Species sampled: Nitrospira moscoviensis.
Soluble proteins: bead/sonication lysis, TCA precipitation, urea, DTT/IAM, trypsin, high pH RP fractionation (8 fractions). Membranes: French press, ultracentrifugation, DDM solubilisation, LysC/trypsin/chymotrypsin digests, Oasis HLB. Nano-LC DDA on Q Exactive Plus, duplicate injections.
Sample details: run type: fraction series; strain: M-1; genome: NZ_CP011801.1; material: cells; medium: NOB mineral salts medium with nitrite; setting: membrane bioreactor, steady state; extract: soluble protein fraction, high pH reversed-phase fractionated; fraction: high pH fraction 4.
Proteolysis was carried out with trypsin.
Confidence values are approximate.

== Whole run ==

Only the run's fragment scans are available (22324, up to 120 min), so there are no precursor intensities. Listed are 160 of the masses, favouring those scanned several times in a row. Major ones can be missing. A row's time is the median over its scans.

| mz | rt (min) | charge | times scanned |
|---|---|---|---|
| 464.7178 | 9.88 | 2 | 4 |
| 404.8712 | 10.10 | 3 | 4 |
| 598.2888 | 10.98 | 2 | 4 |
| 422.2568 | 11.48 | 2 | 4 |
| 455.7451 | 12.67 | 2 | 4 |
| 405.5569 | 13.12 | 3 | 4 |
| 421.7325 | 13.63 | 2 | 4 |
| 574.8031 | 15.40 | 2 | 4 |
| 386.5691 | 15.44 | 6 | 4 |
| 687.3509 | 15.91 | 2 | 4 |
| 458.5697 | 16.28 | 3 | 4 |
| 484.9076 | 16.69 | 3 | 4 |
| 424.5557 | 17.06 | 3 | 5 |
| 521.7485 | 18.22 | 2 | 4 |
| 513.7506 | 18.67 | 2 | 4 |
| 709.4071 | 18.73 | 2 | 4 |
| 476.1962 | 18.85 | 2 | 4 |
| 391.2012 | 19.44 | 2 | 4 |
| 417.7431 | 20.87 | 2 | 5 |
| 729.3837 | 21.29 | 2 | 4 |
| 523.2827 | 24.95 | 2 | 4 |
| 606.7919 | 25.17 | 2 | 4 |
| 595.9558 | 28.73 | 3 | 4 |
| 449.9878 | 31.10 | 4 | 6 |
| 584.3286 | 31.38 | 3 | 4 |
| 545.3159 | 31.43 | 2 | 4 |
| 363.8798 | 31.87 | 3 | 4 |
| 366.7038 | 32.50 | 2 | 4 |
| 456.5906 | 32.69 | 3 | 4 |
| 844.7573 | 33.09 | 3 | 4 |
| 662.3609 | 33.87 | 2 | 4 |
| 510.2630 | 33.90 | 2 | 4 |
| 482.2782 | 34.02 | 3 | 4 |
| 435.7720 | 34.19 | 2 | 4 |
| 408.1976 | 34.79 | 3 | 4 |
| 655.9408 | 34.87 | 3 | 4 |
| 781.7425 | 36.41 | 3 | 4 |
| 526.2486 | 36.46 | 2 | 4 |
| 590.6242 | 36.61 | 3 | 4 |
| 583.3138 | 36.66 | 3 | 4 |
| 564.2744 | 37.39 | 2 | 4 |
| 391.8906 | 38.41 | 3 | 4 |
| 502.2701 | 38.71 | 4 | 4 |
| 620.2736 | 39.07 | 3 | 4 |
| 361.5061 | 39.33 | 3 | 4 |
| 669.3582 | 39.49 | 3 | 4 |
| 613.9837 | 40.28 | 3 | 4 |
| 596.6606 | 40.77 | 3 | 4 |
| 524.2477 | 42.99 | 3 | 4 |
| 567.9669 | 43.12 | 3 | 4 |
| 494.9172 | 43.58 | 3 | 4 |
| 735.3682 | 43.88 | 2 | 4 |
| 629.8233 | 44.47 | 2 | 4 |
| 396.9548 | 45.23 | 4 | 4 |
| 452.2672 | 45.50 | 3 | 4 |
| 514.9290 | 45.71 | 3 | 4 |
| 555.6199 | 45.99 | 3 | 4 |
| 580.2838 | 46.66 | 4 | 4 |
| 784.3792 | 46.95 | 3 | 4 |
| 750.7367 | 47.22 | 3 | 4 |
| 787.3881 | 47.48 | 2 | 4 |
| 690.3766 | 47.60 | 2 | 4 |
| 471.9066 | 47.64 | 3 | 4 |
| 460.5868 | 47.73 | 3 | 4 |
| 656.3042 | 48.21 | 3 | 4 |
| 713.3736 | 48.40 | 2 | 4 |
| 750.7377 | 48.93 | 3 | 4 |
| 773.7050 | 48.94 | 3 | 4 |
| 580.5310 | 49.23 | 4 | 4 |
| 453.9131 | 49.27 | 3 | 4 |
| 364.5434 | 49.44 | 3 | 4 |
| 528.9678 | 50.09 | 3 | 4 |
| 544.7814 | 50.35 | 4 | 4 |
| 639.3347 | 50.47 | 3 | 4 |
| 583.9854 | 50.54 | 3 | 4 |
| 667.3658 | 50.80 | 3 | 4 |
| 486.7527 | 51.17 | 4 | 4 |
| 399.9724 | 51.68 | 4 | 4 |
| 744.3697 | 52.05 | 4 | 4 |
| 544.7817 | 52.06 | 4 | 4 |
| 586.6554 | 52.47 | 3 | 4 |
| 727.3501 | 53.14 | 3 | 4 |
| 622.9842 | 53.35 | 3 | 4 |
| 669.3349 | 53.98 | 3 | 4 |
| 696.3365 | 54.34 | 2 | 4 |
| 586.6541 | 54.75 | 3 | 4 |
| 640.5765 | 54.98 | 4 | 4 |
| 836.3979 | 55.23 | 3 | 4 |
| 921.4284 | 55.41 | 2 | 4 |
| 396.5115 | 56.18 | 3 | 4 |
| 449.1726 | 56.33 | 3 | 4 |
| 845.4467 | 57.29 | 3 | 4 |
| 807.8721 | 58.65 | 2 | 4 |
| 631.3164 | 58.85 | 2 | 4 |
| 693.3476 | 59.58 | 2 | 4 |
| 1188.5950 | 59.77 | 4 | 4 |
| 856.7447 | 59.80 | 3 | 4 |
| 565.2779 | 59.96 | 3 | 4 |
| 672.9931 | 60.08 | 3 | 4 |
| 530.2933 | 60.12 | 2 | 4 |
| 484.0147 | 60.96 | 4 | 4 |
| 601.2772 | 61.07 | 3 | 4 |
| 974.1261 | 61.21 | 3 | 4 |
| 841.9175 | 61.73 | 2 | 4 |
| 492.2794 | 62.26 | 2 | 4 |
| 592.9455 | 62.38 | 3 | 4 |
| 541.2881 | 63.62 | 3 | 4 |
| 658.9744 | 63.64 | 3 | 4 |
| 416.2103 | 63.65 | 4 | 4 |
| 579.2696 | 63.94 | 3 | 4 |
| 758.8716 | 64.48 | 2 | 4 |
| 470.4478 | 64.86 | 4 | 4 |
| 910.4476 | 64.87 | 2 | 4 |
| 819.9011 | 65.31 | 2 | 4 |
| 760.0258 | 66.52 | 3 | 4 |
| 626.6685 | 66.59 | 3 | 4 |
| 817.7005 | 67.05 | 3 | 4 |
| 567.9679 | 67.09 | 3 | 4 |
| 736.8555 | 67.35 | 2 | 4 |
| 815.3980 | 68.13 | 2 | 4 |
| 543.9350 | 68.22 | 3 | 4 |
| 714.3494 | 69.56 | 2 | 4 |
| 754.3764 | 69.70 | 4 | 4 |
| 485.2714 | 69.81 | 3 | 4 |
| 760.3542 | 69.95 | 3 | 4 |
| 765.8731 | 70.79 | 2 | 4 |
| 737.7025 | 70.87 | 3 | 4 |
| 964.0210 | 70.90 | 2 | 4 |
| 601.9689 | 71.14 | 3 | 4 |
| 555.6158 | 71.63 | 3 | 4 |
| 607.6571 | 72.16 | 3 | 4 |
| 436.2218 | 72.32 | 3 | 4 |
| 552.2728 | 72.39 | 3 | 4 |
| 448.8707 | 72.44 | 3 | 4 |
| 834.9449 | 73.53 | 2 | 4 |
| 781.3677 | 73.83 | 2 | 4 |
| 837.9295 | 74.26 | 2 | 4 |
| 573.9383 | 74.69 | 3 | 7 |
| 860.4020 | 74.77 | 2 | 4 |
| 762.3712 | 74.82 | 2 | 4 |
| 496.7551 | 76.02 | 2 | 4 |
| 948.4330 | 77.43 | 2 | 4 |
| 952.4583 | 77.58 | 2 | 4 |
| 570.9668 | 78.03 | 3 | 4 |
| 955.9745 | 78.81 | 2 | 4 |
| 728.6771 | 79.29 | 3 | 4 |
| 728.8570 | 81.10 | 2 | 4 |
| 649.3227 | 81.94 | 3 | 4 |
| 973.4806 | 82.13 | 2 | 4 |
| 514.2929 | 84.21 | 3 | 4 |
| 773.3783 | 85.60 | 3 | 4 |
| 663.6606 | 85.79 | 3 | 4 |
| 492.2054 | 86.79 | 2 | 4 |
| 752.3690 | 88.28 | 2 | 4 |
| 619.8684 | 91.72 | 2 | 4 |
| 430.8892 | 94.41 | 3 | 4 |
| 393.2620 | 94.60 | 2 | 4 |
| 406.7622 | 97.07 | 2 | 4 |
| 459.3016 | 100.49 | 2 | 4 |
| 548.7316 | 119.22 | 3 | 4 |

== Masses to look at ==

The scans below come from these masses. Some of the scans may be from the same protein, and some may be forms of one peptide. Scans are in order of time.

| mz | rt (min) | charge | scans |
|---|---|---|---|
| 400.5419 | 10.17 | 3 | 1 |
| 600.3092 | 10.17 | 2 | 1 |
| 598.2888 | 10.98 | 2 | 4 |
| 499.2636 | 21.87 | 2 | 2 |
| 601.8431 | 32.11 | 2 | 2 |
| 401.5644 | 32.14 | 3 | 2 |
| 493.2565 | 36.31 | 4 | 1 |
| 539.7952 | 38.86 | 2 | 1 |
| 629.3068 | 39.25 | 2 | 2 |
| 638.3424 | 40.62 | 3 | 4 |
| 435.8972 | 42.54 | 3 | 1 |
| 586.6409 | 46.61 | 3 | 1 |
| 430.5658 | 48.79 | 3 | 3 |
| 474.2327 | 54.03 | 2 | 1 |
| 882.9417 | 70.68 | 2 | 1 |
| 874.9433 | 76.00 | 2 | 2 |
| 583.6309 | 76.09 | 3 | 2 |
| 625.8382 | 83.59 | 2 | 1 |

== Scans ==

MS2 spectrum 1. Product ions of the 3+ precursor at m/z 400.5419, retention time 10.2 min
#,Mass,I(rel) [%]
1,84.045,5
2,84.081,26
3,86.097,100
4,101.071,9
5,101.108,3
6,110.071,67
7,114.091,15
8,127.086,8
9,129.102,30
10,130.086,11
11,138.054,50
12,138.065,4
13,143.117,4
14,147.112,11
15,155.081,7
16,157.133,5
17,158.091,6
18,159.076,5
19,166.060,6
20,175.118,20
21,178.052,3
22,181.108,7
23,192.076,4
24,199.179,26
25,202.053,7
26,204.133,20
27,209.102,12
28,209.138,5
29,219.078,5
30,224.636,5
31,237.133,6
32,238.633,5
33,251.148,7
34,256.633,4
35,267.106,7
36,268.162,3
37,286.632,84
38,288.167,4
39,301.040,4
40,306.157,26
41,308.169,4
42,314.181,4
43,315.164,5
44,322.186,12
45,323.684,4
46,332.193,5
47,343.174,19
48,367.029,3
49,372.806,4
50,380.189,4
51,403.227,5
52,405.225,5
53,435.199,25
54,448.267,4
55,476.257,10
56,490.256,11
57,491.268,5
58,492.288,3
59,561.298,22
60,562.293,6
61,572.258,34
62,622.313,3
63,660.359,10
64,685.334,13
Assigned peaks:
* 84.045 = immonium Q-NH3
* 84.081 = immonium K-NH3
* 86.097 = immonium L/I
* 101.071 = immonium Q
* 101.108 = immonium K
* 110.071 = immonium H
* 129.102 = y1-H2O
* 130.086 = y1-NH3
* 147.112 = y1
* 155.081 = b2-CH4SO
* 204.133 = y2
* 219.078 = b2
* 268.162 = b3-CH4SO
* 308.169 = int. AHV
* 314.181 = y3-H2O
* 315.164 = y3-NH3
* 322.186 = int. LAH
* 332.193 = y3
* 403.227 = y4
* 476.257 = b5-CH4SO
* 490.256 = y5
* 491.268 = y10^2
* 561.298 = y6
* 660.359 = y7
Sequences that fit:
- AM[Oxidation]LAHVASAQGK [near certain]
Protein: Dihydrolipoyl dehydrogenase (lpd, A0A0K2GBB3)

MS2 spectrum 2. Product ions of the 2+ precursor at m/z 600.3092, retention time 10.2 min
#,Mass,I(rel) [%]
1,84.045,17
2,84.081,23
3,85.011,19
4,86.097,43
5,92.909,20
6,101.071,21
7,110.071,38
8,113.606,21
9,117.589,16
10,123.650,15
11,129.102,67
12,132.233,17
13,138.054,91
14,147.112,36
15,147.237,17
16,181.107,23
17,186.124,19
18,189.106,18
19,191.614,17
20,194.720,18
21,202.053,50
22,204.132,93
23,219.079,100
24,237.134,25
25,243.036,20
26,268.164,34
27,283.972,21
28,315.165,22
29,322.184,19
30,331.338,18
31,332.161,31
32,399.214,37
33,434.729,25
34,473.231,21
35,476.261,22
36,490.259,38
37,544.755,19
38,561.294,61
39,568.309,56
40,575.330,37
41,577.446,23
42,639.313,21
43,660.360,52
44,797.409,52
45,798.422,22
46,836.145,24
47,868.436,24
Same neutral mass as scan 1, at another charge and at about the same time. Recurring here: scan 1's b2, y1, y2, y5, y6 and y7.
Assigned peaks:
* 84.045 = immonium Q-NH3
* 84.081 = immonium K-NH3
* 86.097 = immonium L/I
* 101.071 = immonium Q
* 110.071 = immonium H
* 129.102 = y1-H2O
* 147.112 = y1
* 186.124 = y2-H2O
* 204.132 = y2
* 219.079 = b2
* 237.134 = int. HV
* 268.164 = b3-CH4SO
* 315.165 = y3-NH3
* 322.184 = int. LAH
* 332.161 = b3
* 399.214 = y8^2
* 434.729 = y9^2
* 473.231 = y5-NH3
* 476.261 = b5-CH4SO
* 490.259 = y5
* 561.294 = y6
* 568.309 = precursor-CH4SO^2
* 575.330 = b6-CH4SO
* 639.313 = b6
* 660.360 = y7
* 797.409 = y8
* 868.436 = b9
Sequences that fit:
- AM[Oxidation]LAHVASAQGK [near certain]
Protein: Dihydrolipoyl dehydrogenase (lpd, A0A0K2GBB3)

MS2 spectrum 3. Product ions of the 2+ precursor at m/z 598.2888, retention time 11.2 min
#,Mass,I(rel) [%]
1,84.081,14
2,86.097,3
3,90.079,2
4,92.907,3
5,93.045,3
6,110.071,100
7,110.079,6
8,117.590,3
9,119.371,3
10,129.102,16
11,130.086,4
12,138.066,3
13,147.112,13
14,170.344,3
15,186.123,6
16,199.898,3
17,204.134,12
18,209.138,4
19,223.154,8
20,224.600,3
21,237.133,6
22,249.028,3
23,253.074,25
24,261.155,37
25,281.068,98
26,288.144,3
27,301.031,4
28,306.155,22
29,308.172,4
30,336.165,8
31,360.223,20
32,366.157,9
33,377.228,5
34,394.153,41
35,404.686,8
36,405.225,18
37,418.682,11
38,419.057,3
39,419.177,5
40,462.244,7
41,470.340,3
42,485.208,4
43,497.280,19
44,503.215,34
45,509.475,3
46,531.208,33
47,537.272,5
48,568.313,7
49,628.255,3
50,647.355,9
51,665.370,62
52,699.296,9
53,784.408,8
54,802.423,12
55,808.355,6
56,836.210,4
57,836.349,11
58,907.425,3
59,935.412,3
Assigned peaks: no ion series assigned
Sequences that fit: no confident match

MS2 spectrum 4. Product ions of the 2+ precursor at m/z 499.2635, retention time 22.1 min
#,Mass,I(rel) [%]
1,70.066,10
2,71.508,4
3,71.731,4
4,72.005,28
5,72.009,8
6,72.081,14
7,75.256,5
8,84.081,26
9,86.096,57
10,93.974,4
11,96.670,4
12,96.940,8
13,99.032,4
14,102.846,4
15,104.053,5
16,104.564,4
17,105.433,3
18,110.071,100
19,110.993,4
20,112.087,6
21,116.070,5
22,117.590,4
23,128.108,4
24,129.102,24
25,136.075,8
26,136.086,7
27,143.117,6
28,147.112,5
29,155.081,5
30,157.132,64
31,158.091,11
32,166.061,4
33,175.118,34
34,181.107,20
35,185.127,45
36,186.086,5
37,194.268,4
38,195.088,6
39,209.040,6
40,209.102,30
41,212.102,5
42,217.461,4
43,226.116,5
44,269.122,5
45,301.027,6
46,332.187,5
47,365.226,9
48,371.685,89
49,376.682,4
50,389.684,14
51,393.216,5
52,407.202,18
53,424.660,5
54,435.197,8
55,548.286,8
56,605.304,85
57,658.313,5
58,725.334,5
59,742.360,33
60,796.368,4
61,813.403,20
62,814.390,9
Assigned peaks:
* 86.096 = immonium L/I
* 104.053 = immonium M
* 110.071 = immonium H
* 112.087 = immonium R-NH3
* 157.132 = a2
* 158.091 = y1-NH3
* 175.118 = y1
* 181.107 = int. AH-CO
* 185.127 = b2
* 195.088 = int. HG
* 209.102 = int. AH
* 365.226 = a4
* 371.685 = y6^2
* 393.216 = b4
* 407.202 = y7^2
* 435.197 = y3
* 548.286 = y4
* 605.304 = y5
* 725.334 = y6-NH3
* 742.360 = y6
* 796.368 = y7-NH3
* 813.403 = y7
Sequences that fit:
- ALAHGLMER [near certain]
Protein: Serine hydroxymethyltransferase (glyA, A0A0K2G6K8)

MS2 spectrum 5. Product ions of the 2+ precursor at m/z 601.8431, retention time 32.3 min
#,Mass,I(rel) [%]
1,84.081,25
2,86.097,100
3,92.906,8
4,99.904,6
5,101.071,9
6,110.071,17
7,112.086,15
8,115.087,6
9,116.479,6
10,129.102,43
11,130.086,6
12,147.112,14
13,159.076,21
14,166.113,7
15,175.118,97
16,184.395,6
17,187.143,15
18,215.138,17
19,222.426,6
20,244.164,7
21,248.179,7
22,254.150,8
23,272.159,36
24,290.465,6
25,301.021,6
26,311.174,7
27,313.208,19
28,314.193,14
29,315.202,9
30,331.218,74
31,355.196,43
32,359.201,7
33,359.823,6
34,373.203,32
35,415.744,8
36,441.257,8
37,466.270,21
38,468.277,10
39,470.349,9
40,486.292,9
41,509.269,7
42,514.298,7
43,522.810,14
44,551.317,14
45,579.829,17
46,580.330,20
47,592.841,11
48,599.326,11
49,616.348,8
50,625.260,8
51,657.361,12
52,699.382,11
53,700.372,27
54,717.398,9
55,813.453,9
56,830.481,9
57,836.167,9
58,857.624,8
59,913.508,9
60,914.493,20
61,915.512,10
Assigned peaks:
* 86.097 = immonium L/I
* 112.086 = immonium R-NH3
* 159.076 = b2
* 175.118 = y1
* 187.143 = int. LT-CO
* 215.138 = int. LT
* 244.164 = a3
* 254.150 = b3-H2O
* 272.159 = b3
* 313.208 = y2-H2O
* 314.193 = y2-NH3
* 331.218 = y2
* 355.196 = b4-H2O
* 359.201 = y6^2
* 373.203 = b4
* 415.744 = y7^2
* 466.270 = y8^2
* 468.277 = b5-H2O
* 486.292 = b5
* 514.298 = y9-NH3^2
* 522.810 = y9^2
* 551.317 = y10^2
* 592.841 = precursor-H2O^2
* 599.326 = y5-NH3
* 616.348 = y5
* 699.382 = y6-H2O
* 700.372 = y6-NH3
* 717.398 = y6
* 813.453 = y7-NH3
* 830.481 = y7
* 913.508 = y8-H2O
* 914.493 = y8-NH3
Sequences that fit:
- TGLTITAVDRR [near certain]
Protein: Dihydrolipoyl dehydrogenase (lpd, A0A0K2GBB3)

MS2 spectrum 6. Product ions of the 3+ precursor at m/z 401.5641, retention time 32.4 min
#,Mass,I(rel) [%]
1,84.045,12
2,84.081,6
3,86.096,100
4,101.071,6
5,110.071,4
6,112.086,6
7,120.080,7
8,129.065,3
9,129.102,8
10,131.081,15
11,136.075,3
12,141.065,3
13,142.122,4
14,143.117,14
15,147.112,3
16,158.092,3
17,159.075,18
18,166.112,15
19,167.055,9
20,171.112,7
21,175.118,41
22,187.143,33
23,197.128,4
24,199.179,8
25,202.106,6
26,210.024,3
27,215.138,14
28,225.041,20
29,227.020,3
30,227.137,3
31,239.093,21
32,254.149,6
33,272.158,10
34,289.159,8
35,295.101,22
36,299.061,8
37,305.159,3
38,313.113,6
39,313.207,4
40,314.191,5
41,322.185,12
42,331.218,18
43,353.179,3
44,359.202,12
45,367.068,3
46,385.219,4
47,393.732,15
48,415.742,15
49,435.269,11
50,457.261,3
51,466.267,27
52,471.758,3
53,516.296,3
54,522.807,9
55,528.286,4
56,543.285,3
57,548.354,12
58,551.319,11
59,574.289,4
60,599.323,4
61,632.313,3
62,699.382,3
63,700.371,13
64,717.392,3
The same neutral mass as scan 5, in a different charge state and at about the same time. Shared peaks include scan 5's y1, y2, y6, y6^2, y7^2, y8^2, y9^2 and y10^2.
Assigned peaks:
* 86.096 = immonium L/I
* 112.086 = immonium R-NH3
* 131.081 = a2
* 141.065 = b2-H2O
* 143.117 = int. GL-CO
* 158.092 = y1-NH3
* 159.075 = b2
* 166.112 = y2^2
* 171.112 = int. GL
* 175.118 = y1
* 187.143 = int. LT-CO
* 197.128 = int. LT-H2O
* 215.138 = int. LT
* 254.149 = b3-H2O
* 272.158 = b3
* 313.207 = y2-H2O
* 314.191 = y2-NH3
* 331.218 = y2
* 359.202 = y6^2
* 415.742 = y7^2
* 457.261 = y8-H2O^2
* 466.267 = y8^2
* 522.807 = y9^2
* 528.286 = y4-NH3
* 551.319 = y10^2
* 599.323 = y5-NH3
* 699.382 = y6-H2O
* 700.371 = y6-NH3
* 717.392 = y6
Sequences that fit:
- TGLTITAVDRR [near certain]
Protein: Dihydrolipoyl dehydrogenase (lpd, A0A0K2GBB3)

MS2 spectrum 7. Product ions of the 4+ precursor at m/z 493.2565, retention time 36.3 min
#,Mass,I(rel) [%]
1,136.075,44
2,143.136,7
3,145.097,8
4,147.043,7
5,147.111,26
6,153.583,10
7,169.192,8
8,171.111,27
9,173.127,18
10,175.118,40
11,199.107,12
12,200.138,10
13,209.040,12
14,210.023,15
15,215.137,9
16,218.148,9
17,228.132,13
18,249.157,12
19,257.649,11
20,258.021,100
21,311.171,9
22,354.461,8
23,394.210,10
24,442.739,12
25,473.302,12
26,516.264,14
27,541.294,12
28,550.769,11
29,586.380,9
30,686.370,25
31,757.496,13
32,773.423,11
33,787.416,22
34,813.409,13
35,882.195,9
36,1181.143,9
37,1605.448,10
Assigned peaks: no ion series assigned
Sequences that fit: unknown

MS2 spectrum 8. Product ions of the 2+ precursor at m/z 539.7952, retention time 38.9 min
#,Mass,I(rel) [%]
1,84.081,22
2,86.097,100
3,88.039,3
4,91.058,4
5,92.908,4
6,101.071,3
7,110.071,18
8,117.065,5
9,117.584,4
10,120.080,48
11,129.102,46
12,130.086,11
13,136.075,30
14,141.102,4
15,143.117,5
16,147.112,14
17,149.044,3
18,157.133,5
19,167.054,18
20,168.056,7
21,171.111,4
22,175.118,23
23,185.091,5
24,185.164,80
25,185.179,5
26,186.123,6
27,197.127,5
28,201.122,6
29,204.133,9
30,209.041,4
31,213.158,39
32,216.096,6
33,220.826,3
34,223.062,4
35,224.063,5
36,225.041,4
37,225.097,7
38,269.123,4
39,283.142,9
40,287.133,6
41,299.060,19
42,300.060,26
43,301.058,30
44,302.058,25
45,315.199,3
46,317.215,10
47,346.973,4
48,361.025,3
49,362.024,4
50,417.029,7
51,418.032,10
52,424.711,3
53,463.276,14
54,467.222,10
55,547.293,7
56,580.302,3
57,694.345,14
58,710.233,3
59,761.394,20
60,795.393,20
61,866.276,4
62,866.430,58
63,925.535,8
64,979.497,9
Assigned peaks:
* 86.097 = immonium L/I
* 136.075 = immonium Y
* 175.118 = y1
* 185.164 = a2
* 213.158 = b2
* 216.096 = int. TN
* 287.133 = y2-NH3
* 424.711 = y7-H2O^2
* 467.222 = y3
* 580.302 = y4
* 694.345 = y5
* 795.393 = y6
* 866.430 = y7
Sequences that fit:
- VLATNLYER [near certain]
Protein: SnoaL-like domain-containing protein (NITMOv2_0922, A0A0K2G8Q8)

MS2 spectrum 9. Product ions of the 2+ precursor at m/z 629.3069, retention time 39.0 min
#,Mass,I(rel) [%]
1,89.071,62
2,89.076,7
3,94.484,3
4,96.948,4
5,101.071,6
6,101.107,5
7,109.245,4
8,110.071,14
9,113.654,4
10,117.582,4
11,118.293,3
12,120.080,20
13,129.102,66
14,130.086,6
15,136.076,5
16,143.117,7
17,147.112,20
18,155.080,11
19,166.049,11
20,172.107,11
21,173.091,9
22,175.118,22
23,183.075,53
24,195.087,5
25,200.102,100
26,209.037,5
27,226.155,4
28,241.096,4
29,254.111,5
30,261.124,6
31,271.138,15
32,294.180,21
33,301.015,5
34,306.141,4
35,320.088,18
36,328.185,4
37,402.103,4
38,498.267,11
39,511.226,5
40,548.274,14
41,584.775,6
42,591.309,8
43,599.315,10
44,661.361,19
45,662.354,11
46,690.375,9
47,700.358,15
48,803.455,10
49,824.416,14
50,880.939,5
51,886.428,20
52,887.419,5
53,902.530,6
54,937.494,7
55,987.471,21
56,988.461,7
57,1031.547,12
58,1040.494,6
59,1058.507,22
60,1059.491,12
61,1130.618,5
Assigned peaks:
* 101.071 = immonium Q
* 101.107 = immonium K
* 120.080 = immonium F
* 129.102 = y1-H2O
* 130.086 = y1-NH3
* 147.112 = y1
* 155.080 = int. AT-H2O
* 172.107 = a2
* 173.091 = int. AT
* 183.075 = b2-NH3
* 200.102 = b2
* 254.111 = b3-NH3
* 271.138 = b3
* 294.180 = y2
* 306.141 = int. TGF
* 498.267 = y4
* 599.315 = y5
* 700.358 = y6
* 886.428 = y8
* 987.471 = y9
* 1040.494 = y10-H2O
* 1058.507 = y10
Sequences that fit:
- AQATGETTGFFK [near certain]
Protein: Dihydrolipoyl dehydrogenase (lpd, A0A0K2GBB3)

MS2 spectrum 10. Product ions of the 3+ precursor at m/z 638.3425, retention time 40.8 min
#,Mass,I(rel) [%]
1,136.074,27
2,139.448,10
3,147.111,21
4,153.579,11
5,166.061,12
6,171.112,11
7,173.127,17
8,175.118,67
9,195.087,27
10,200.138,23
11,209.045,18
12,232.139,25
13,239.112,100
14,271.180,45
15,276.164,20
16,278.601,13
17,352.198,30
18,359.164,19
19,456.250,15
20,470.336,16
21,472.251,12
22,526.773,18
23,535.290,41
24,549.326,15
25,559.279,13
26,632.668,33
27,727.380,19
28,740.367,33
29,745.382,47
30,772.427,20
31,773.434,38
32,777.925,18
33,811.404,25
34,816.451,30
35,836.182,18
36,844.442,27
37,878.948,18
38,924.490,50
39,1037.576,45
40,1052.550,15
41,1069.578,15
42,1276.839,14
Assigned peaks:
* 175.118 = y1
* 271.180 = y4^2
* 359.164 = b3
* 472.251 = b4
* 526.773 = y9-NH3^2
* 535.290 = y9^2
* 559.279 = b5
* 632.668 = precursor-NH3^3
* 727.380 = b7-H2O
* 745.382 = b7
* 777.925 = y14^2
* 816.451 = a8
* 844.442 = b8
* 878.948 = y16^2
* 924.490 = b9-NH3
* 1052.550 = y9-NH3
* 1069.578 = y9
Sequences that fit:
- RSDISVSVPSNTEPLRR [near certain]
Protein: Lipoprotein (NITMOv2_0841, A0A0K2G8H7)

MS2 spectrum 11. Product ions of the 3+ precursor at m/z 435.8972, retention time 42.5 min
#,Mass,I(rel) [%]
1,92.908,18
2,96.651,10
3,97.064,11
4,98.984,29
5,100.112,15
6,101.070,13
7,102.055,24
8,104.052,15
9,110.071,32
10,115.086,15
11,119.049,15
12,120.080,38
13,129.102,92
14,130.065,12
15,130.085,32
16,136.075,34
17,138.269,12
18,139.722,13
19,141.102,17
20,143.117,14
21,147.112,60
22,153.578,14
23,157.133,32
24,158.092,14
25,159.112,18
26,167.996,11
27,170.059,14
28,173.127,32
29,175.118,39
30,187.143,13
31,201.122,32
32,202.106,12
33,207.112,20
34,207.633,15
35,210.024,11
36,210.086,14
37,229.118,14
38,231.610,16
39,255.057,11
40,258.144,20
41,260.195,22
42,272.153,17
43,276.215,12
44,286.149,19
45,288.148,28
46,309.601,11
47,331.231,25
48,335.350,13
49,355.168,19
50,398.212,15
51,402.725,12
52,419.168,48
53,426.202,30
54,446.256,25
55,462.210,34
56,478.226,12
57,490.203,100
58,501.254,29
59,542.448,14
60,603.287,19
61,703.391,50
Assigned peaks:
* 104.052 = immonium M
* 129.102 = y1-H2O
* 130.085 = y1-NH3
* 147.112 = y1
* 210.086 = b3^2
* 258.144 = int. IGS
* 260.195 = y2
* 331.231 = y3
* 355.168 = b3-CH4SO
* 419.168 = b3
* 446.256 = y4
* 462.210 = a4
* 490.203 = b4
* 603.287 = b5
* 703.391 = y7
Sequences that fit:
- M[Oxidation]RDAIGSLDALK [near certain]
Protein: Serine hydroxymethyltransferase (glyA, A0A0K2G6K8)

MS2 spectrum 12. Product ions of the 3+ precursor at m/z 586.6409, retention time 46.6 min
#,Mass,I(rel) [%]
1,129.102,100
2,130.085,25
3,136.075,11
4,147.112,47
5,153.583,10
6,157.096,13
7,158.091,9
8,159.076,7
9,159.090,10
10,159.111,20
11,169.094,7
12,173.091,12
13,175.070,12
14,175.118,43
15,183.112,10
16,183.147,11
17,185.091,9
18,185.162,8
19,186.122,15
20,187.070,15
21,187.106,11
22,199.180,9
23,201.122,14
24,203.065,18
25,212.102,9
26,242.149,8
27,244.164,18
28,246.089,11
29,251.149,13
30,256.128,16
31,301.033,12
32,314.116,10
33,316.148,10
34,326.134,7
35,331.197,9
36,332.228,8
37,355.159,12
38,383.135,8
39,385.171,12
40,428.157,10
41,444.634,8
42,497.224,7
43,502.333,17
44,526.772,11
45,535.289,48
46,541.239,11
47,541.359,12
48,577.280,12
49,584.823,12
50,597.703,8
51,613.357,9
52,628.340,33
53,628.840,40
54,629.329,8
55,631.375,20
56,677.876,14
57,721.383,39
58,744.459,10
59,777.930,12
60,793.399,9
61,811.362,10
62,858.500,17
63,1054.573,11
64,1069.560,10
Assigned peaks:
* 158.091 = y1-NH3
* 175.070 = a2
* 175.118 = y1
* 203.065 = b2
* 316.148 = b3
* 385.171 = b4-H2O
* 526.772 = y9-NH3^2
* 535.289 = y9^2
* 541.359 = y4
* 584.823 = y10^2
* 628.340 = y11^2
* 628.840 = y11^2 iso1
* 677.876 = y12^2
* 721.383 = y13^2
* 777.930 = y14^2
* 1069.560 = y9
Sequences that fit:
- SDISVSVPSNTEPLRR picked at isotope +1 [near certain]
Protein: Lipoprotein (NITMOv2_0841, A0A0K2G8H7)

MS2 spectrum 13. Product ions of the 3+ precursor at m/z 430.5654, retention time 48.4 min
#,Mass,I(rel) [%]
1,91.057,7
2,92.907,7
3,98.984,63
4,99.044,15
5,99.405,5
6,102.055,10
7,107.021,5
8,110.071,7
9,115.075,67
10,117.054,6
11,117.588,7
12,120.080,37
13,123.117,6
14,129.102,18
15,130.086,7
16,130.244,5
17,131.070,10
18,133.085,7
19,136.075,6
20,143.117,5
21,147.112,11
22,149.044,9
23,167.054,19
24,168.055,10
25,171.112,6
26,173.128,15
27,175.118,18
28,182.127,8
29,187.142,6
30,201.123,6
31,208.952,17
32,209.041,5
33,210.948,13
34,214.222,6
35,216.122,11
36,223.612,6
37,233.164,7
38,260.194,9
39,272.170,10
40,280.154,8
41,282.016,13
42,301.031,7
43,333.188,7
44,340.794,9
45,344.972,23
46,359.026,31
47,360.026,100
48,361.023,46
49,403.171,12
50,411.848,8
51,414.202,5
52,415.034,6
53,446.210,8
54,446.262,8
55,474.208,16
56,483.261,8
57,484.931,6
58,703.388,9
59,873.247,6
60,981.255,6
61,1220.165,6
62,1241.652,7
Compared with scan 11, the neutral mass is about 16.00 Da lighter. The peaks in common include scan 11's y1, y2, y4 and y7. Moved by the same mass: that scan's b3 to 403.171, b4 to 474.208.
Assigned peaks:
* 129.102 = y1-H2O
* 130.086 = y1-NH3
* 147.112 = y1
* 260.194 = y2
* 403.171 = b3
* 414.202 = b8-NH3^2
* 446.210 = a4
* 446.262 = y4
* 474.208 = b4
* 703.388 = y7
Sequences that fit:
- MRDAIGSLDALK [very likely]
Protein: Serine hydroxymethyltransferase (glyA, A0A0K2G6K8)

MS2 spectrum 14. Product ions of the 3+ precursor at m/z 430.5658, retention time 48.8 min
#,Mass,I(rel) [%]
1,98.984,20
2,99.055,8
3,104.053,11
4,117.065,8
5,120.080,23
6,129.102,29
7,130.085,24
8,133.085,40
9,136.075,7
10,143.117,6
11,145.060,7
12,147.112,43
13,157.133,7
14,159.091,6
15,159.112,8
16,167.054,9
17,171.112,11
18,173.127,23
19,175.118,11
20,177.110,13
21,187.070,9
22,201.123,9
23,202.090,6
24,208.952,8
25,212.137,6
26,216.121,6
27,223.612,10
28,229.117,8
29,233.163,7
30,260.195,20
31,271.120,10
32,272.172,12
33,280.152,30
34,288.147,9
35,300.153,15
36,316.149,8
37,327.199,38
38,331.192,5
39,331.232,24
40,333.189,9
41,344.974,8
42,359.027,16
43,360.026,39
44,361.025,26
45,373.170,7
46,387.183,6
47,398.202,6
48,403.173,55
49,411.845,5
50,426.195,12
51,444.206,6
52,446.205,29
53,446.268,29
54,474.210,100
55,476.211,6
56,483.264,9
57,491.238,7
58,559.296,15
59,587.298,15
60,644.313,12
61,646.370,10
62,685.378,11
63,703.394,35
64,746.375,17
The same precursor as scan 13 and at about the same time. Recurring here: scan 13's b3, b4, y1, y2 and y7.
Assigned peaks:
* 104.053 = immonium M
* 129.102 = y1-H2O
* 130.085 = y1-NH3
* 147.112 = y1
* 202.090 = b3^2
* 260.195 = y2
* 271.120 = b2-NH3
* 288.147 = b2
* 300.153 = int. DAI
* 316.149 = int. SLD
* 331.232 = y3
* 373.170 = int. GSLD
* 387.183 = int. SLDA
* 403.173 = b3
* 474.210 = b4
* 559.296 = a5
* 587.298 = b5
* 644.313 = b6
* 646.370 = y6
* 685.378 = y7-H2O
* 703.394 = y7
Sequences that fit:
- MRDAIGSLDALK [near certain]
Protein: Serine hydroxymethyltransferase (glyA, A0A0K2G6K8)

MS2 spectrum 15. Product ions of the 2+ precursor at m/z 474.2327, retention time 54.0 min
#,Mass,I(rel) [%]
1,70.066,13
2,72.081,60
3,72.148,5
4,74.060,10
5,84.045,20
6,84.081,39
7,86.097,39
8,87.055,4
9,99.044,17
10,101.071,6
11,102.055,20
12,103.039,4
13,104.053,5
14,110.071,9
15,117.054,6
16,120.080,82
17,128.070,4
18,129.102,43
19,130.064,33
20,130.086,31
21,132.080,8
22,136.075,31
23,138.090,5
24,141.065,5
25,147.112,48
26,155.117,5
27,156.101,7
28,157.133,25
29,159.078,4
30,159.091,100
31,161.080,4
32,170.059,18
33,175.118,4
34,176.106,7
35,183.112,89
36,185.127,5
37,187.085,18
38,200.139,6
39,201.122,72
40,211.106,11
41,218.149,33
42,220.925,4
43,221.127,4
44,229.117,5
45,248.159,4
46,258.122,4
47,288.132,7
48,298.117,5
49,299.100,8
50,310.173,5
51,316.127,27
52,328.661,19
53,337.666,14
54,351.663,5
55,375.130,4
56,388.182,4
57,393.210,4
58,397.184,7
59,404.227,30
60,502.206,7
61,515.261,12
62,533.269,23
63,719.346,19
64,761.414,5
Assigned peaks:
* 72.081 = immonium V
* 84.045 = immonium E-H2O
* 84.081 = immonium K-NH3
* 102.055 = a1
* 129.102 = y1-H2O
* 130.086 = y1-NH3
* 147.112 = y1
* 159.091 = immonium W
* 200.139 = y2-H2O
* 201.122 = a2
* 211.106 = b2-H2O
* 218.149 = y2
* 229.117 = b2
* 258.122 = int. WA
* 288.132 = int. WE-CO
* 298.117 = int. WE-H2O
* 316.127 = int. WE
* 351.663 = y5-NH3^2
* 397.184 = b3-H2O
* 404.227 = y3
* 502.206 = int. WEW
* 515.261 = y4-H2O
* 533.269 = y4
* 719.346 = y5
Sequences that fit:
- EVWEWAK [near certain]
Protein: Uncharacterized protein (NITMOv2_1737, A0A0K2GC16)

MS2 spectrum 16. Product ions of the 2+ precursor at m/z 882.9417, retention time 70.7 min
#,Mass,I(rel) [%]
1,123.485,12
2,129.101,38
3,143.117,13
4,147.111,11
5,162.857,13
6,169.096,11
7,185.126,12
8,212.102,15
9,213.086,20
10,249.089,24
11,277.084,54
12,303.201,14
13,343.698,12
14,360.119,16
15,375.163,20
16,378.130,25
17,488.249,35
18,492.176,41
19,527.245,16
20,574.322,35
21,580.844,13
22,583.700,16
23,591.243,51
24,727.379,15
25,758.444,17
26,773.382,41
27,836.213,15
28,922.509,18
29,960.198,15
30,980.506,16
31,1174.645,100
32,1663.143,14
Assigned peaks:
* 129.101 = y1-H2O
* 147.111 = y1
* 185.126 = int. AI
* 213.086 = b2-CH4SO
* 249.089 = a2
* 277.084 = b2
* 303.201 = y3
* 360.119 = b3-H2O
* 378.130 = b3
* 488.249 = int. PGVYA
* 492.176 = b4
* 527.245 = b5-CH4SO
* 574.322 = y6
* 591.243 = b5
* 758.444 = y8
* 1174.645 = y12
Sequences that fit:
- M[Oxidation]ETNVPGVYAIGDVVGK [near certain]
Protein: Dihydrolipoyl dehydrogenase (lpd, A0A0K2GBB3)

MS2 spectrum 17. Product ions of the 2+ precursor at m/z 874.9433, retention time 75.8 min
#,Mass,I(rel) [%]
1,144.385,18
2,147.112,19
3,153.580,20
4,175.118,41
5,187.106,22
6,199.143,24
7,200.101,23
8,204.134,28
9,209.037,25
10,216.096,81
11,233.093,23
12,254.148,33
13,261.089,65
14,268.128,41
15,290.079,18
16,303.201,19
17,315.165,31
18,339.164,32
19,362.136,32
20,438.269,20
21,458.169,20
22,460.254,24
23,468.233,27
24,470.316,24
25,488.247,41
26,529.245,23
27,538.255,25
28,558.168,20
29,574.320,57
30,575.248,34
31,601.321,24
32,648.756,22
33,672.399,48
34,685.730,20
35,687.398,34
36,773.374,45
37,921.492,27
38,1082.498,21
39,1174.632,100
Against scan 16, the neutral mass is about 16.00 Da lighter. The peaks in common include scan 16's y1, y3, y6 and y12. Shifted by that mass: scan 16's b2 to 261.089, b3 to 362.136, b5 to 575.248.
Assigned peaks:
* 147.112 = y1
* 187.106 = y2-NH3
* 204.134 = y2
* 233.093 = a2
* 254.148 = int. VPG
* 261.089 = b2
* 303.201 = y3
* 315.165 = int. TNV
* 362.136 = b3
* 458.169 = b4-H2O
* 488.247 = int. PGVYA
* 574.320 = y6
* 575.248 = b5
* 687.398 = y7
* 921.492 = y9
* 1174.632 = y12
Sequences that fit:
- METNVPGVYAIGDVVGK [near certain]
Protein: Dihydrolipoyl dehydrogenase (lpd, A0A0K2GBB3)

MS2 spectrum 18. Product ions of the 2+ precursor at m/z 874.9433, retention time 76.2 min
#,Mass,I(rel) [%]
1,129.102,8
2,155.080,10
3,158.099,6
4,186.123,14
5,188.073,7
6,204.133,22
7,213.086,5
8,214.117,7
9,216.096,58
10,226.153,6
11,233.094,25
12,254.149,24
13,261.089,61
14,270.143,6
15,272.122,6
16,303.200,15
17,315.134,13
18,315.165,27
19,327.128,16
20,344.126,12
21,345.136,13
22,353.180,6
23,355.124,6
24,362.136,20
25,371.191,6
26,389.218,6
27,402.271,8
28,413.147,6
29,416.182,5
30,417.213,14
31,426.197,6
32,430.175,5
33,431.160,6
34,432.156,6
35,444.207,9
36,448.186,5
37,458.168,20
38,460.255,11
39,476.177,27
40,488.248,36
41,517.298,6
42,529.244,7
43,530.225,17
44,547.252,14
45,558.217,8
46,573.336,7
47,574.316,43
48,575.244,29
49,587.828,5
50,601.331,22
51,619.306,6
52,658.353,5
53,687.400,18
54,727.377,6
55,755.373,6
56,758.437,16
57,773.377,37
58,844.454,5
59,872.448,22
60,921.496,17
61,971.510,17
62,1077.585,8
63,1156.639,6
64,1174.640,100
The same precursor as scan 17 and at about the same time. Recurring here: scan 17's b3, b5, y2, y3, y6, y7, y9 and y12.
Assigned peaks:
* 129.102 = y1-H2O
* 155.080 = int. PG
* 186.123 = y2-H2O
* 204.133 = y2
* 214.117 = int. NV
* 216.096 = int. TN
* 233.094 = a2
* 254.149 = int. VPG
* 261.089 = b2
* 272.122 = int. GDV
* 303.200 = y3
* 315.165 = int. TNV
* 327.128 = int. ETN-H2O
* 344.126 = b3-H2O
* 345.136 = int. ETN
* 362.136 = b3
* 371.191 = int. GDVV
* 402.271 = y4
* 417.213 = int. PGVY
* 444.207 = int. ETNV
* 448.186 = a4
* 458.168 = b4-H2O
* 476.177 = b4
* 488.248 = int. PGVYA
* 517.298 = y5
* 547.252 = a5
* 558.217 = b5-NH3
* 574.316 = y6
* 575.244 = b5
* 587.828 = y12^2
* 601.331 = int. PGVYAI
* 687.400 = y7
* 758.437 = y8
* 921.496 = y9
* 1077.585 = y11
* 1156.639 = y12-H2O
* 1174.640 = y12
Sequences that fit:
- METNVPGVYAIGDVVGK [near certain]
Protein: Dihydrolipoyl dehydrogenase (lpd, A0A0K2GBB3)

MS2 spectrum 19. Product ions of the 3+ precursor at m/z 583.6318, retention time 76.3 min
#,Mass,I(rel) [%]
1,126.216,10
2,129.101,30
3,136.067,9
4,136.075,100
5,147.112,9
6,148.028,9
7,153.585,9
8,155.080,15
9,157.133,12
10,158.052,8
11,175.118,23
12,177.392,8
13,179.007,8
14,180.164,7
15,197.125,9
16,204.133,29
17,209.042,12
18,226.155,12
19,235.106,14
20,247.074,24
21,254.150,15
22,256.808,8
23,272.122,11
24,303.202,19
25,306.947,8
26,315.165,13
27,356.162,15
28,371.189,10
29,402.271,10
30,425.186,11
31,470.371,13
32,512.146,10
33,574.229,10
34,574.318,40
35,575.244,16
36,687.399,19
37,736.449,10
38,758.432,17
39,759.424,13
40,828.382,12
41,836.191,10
Same neutral mass as scan 17, at another charge. Shared peaks include scan 17's b5, y1, y2, y3, y6 and y7.
Assigned peaks:
* 129.101 = y1-H2O
* 136.075 = immonium Y
* 147.112 = y1
* 155.080 = int. PG
* 204.133 = y2
* 235.106 = int. YA
* 254.150 = int. VPG
* 272.122 = int. GDV
* 303.202 = y3
* 315.165 = int. TNV
* 371.189 = int. GDVV
* 402.271 = y4
* 574.318 = y6
* 575.244 = b5
* 687.399 = y7
* 758.432 = y8
* 828.382 = b8
Sequences that fit:
- METNVPGVYAIGDVVGK [near certain]
Protein: Dihydrolipoyl dehydrogenase (lpd, A0A0K2GBB3)

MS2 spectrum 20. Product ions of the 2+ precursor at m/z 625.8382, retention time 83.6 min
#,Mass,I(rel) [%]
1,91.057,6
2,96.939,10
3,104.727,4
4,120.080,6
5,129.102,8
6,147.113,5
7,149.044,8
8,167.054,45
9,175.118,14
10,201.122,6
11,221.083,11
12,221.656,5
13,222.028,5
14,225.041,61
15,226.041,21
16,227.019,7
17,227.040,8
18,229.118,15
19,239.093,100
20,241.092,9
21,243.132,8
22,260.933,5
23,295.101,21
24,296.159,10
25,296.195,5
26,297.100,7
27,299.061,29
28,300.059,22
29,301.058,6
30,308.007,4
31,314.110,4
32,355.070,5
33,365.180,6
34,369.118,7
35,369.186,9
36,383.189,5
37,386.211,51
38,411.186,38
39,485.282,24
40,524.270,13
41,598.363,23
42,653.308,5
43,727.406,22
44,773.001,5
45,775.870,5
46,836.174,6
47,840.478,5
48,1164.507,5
Assigned peaks:
* 175.118 = y1
* 296.159 = b3
* 369.186 = y3-NH3
* 383.189 = a4
* 386.211 = y3
* 411.186 = b4
* 485.282 = y4
* 524.270 = b5
* 598.363 = y5
* 653.308 = b6
* 727.406 = y6
* 840.478 = y7
Sequences that fit:
- [Gln->pyro-Glu]-QALDLEIVPNR [near certain]
Protein: Dihydrolipoyl dehydrogenase (lpd, A0A0K2GBB3)

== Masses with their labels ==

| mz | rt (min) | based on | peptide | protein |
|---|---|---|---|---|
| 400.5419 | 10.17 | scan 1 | AM[Oxidation]LAHVASAQGK | lpd |
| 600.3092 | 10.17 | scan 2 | AM[Oxidation]LAHVASAQGK | lpd |
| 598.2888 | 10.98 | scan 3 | unknown | - |
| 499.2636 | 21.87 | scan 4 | ALAHGLMER | glyA |
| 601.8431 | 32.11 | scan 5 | TGLTITAVDRR | lpd |
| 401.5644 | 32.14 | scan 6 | TGLTITAVDRR | lpd |
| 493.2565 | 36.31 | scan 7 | unknown | - |
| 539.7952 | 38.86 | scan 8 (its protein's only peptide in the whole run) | VLATNLYER | SnoaL-like domain-containing protein (A0A0K2G8Q8) (rests on one peptide) |
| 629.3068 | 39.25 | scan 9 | AQATGETTGFFK | lpd |
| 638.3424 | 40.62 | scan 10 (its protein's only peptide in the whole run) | RSDISVSVPSNTEPLRR | Lipoprotein (A0A0K2G8H7) (rests on one peptide) |
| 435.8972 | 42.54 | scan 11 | M[Oxidation]RDAIGSLDALK | glyA |
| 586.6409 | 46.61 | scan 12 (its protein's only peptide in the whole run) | SDISVSVPSNTEPLRR picked at isotope +1 | Lipoprotein (A0A0K2G8H7) (rests on one peptide) |
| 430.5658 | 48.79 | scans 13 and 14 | MRDAIGSLDALK | glyA |
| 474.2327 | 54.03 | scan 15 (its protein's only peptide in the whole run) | EVWEWAK | Uncharacterized protein (A0A0K2GC16) (rests on one peptide) |
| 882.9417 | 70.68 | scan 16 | M[Oxidation]ETNVPGVYAIGDVVGK | lpd |
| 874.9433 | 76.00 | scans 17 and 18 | METNVPGVYAIGDVVGK | lpd |
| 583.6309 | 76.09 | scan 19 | METNVPGVYAIGDVVGK | lpd |
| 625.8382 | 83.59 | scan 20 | [Gln->pyro-Glu]-QALDLEIVPNR | lpd |

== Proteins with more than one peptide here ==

- Scans 1, 2, 5, 6, 9, 16, 17, 18, 19 and 20: 5 peptides of Dihydrolipoyl dehydrogenase (lpd, A0A0K2GBB3). These scans cover residues 166-176, 234-244, 297-325 and 391-402 of its 477 residues.
- Scans 4, 11, 13 and 14: 2 peptides of Serine hydroxymethyltransferase (glyA, A0A0K2G6K8). These scans cover residues 1-12 and 298-306 of its 420 residues.
- Scans 10 and 12: 2 peptides of Lipoprotein (NITMOv2_0841, A0A0K2G8H7). These scans cover residues 76-92 of its 244 residues.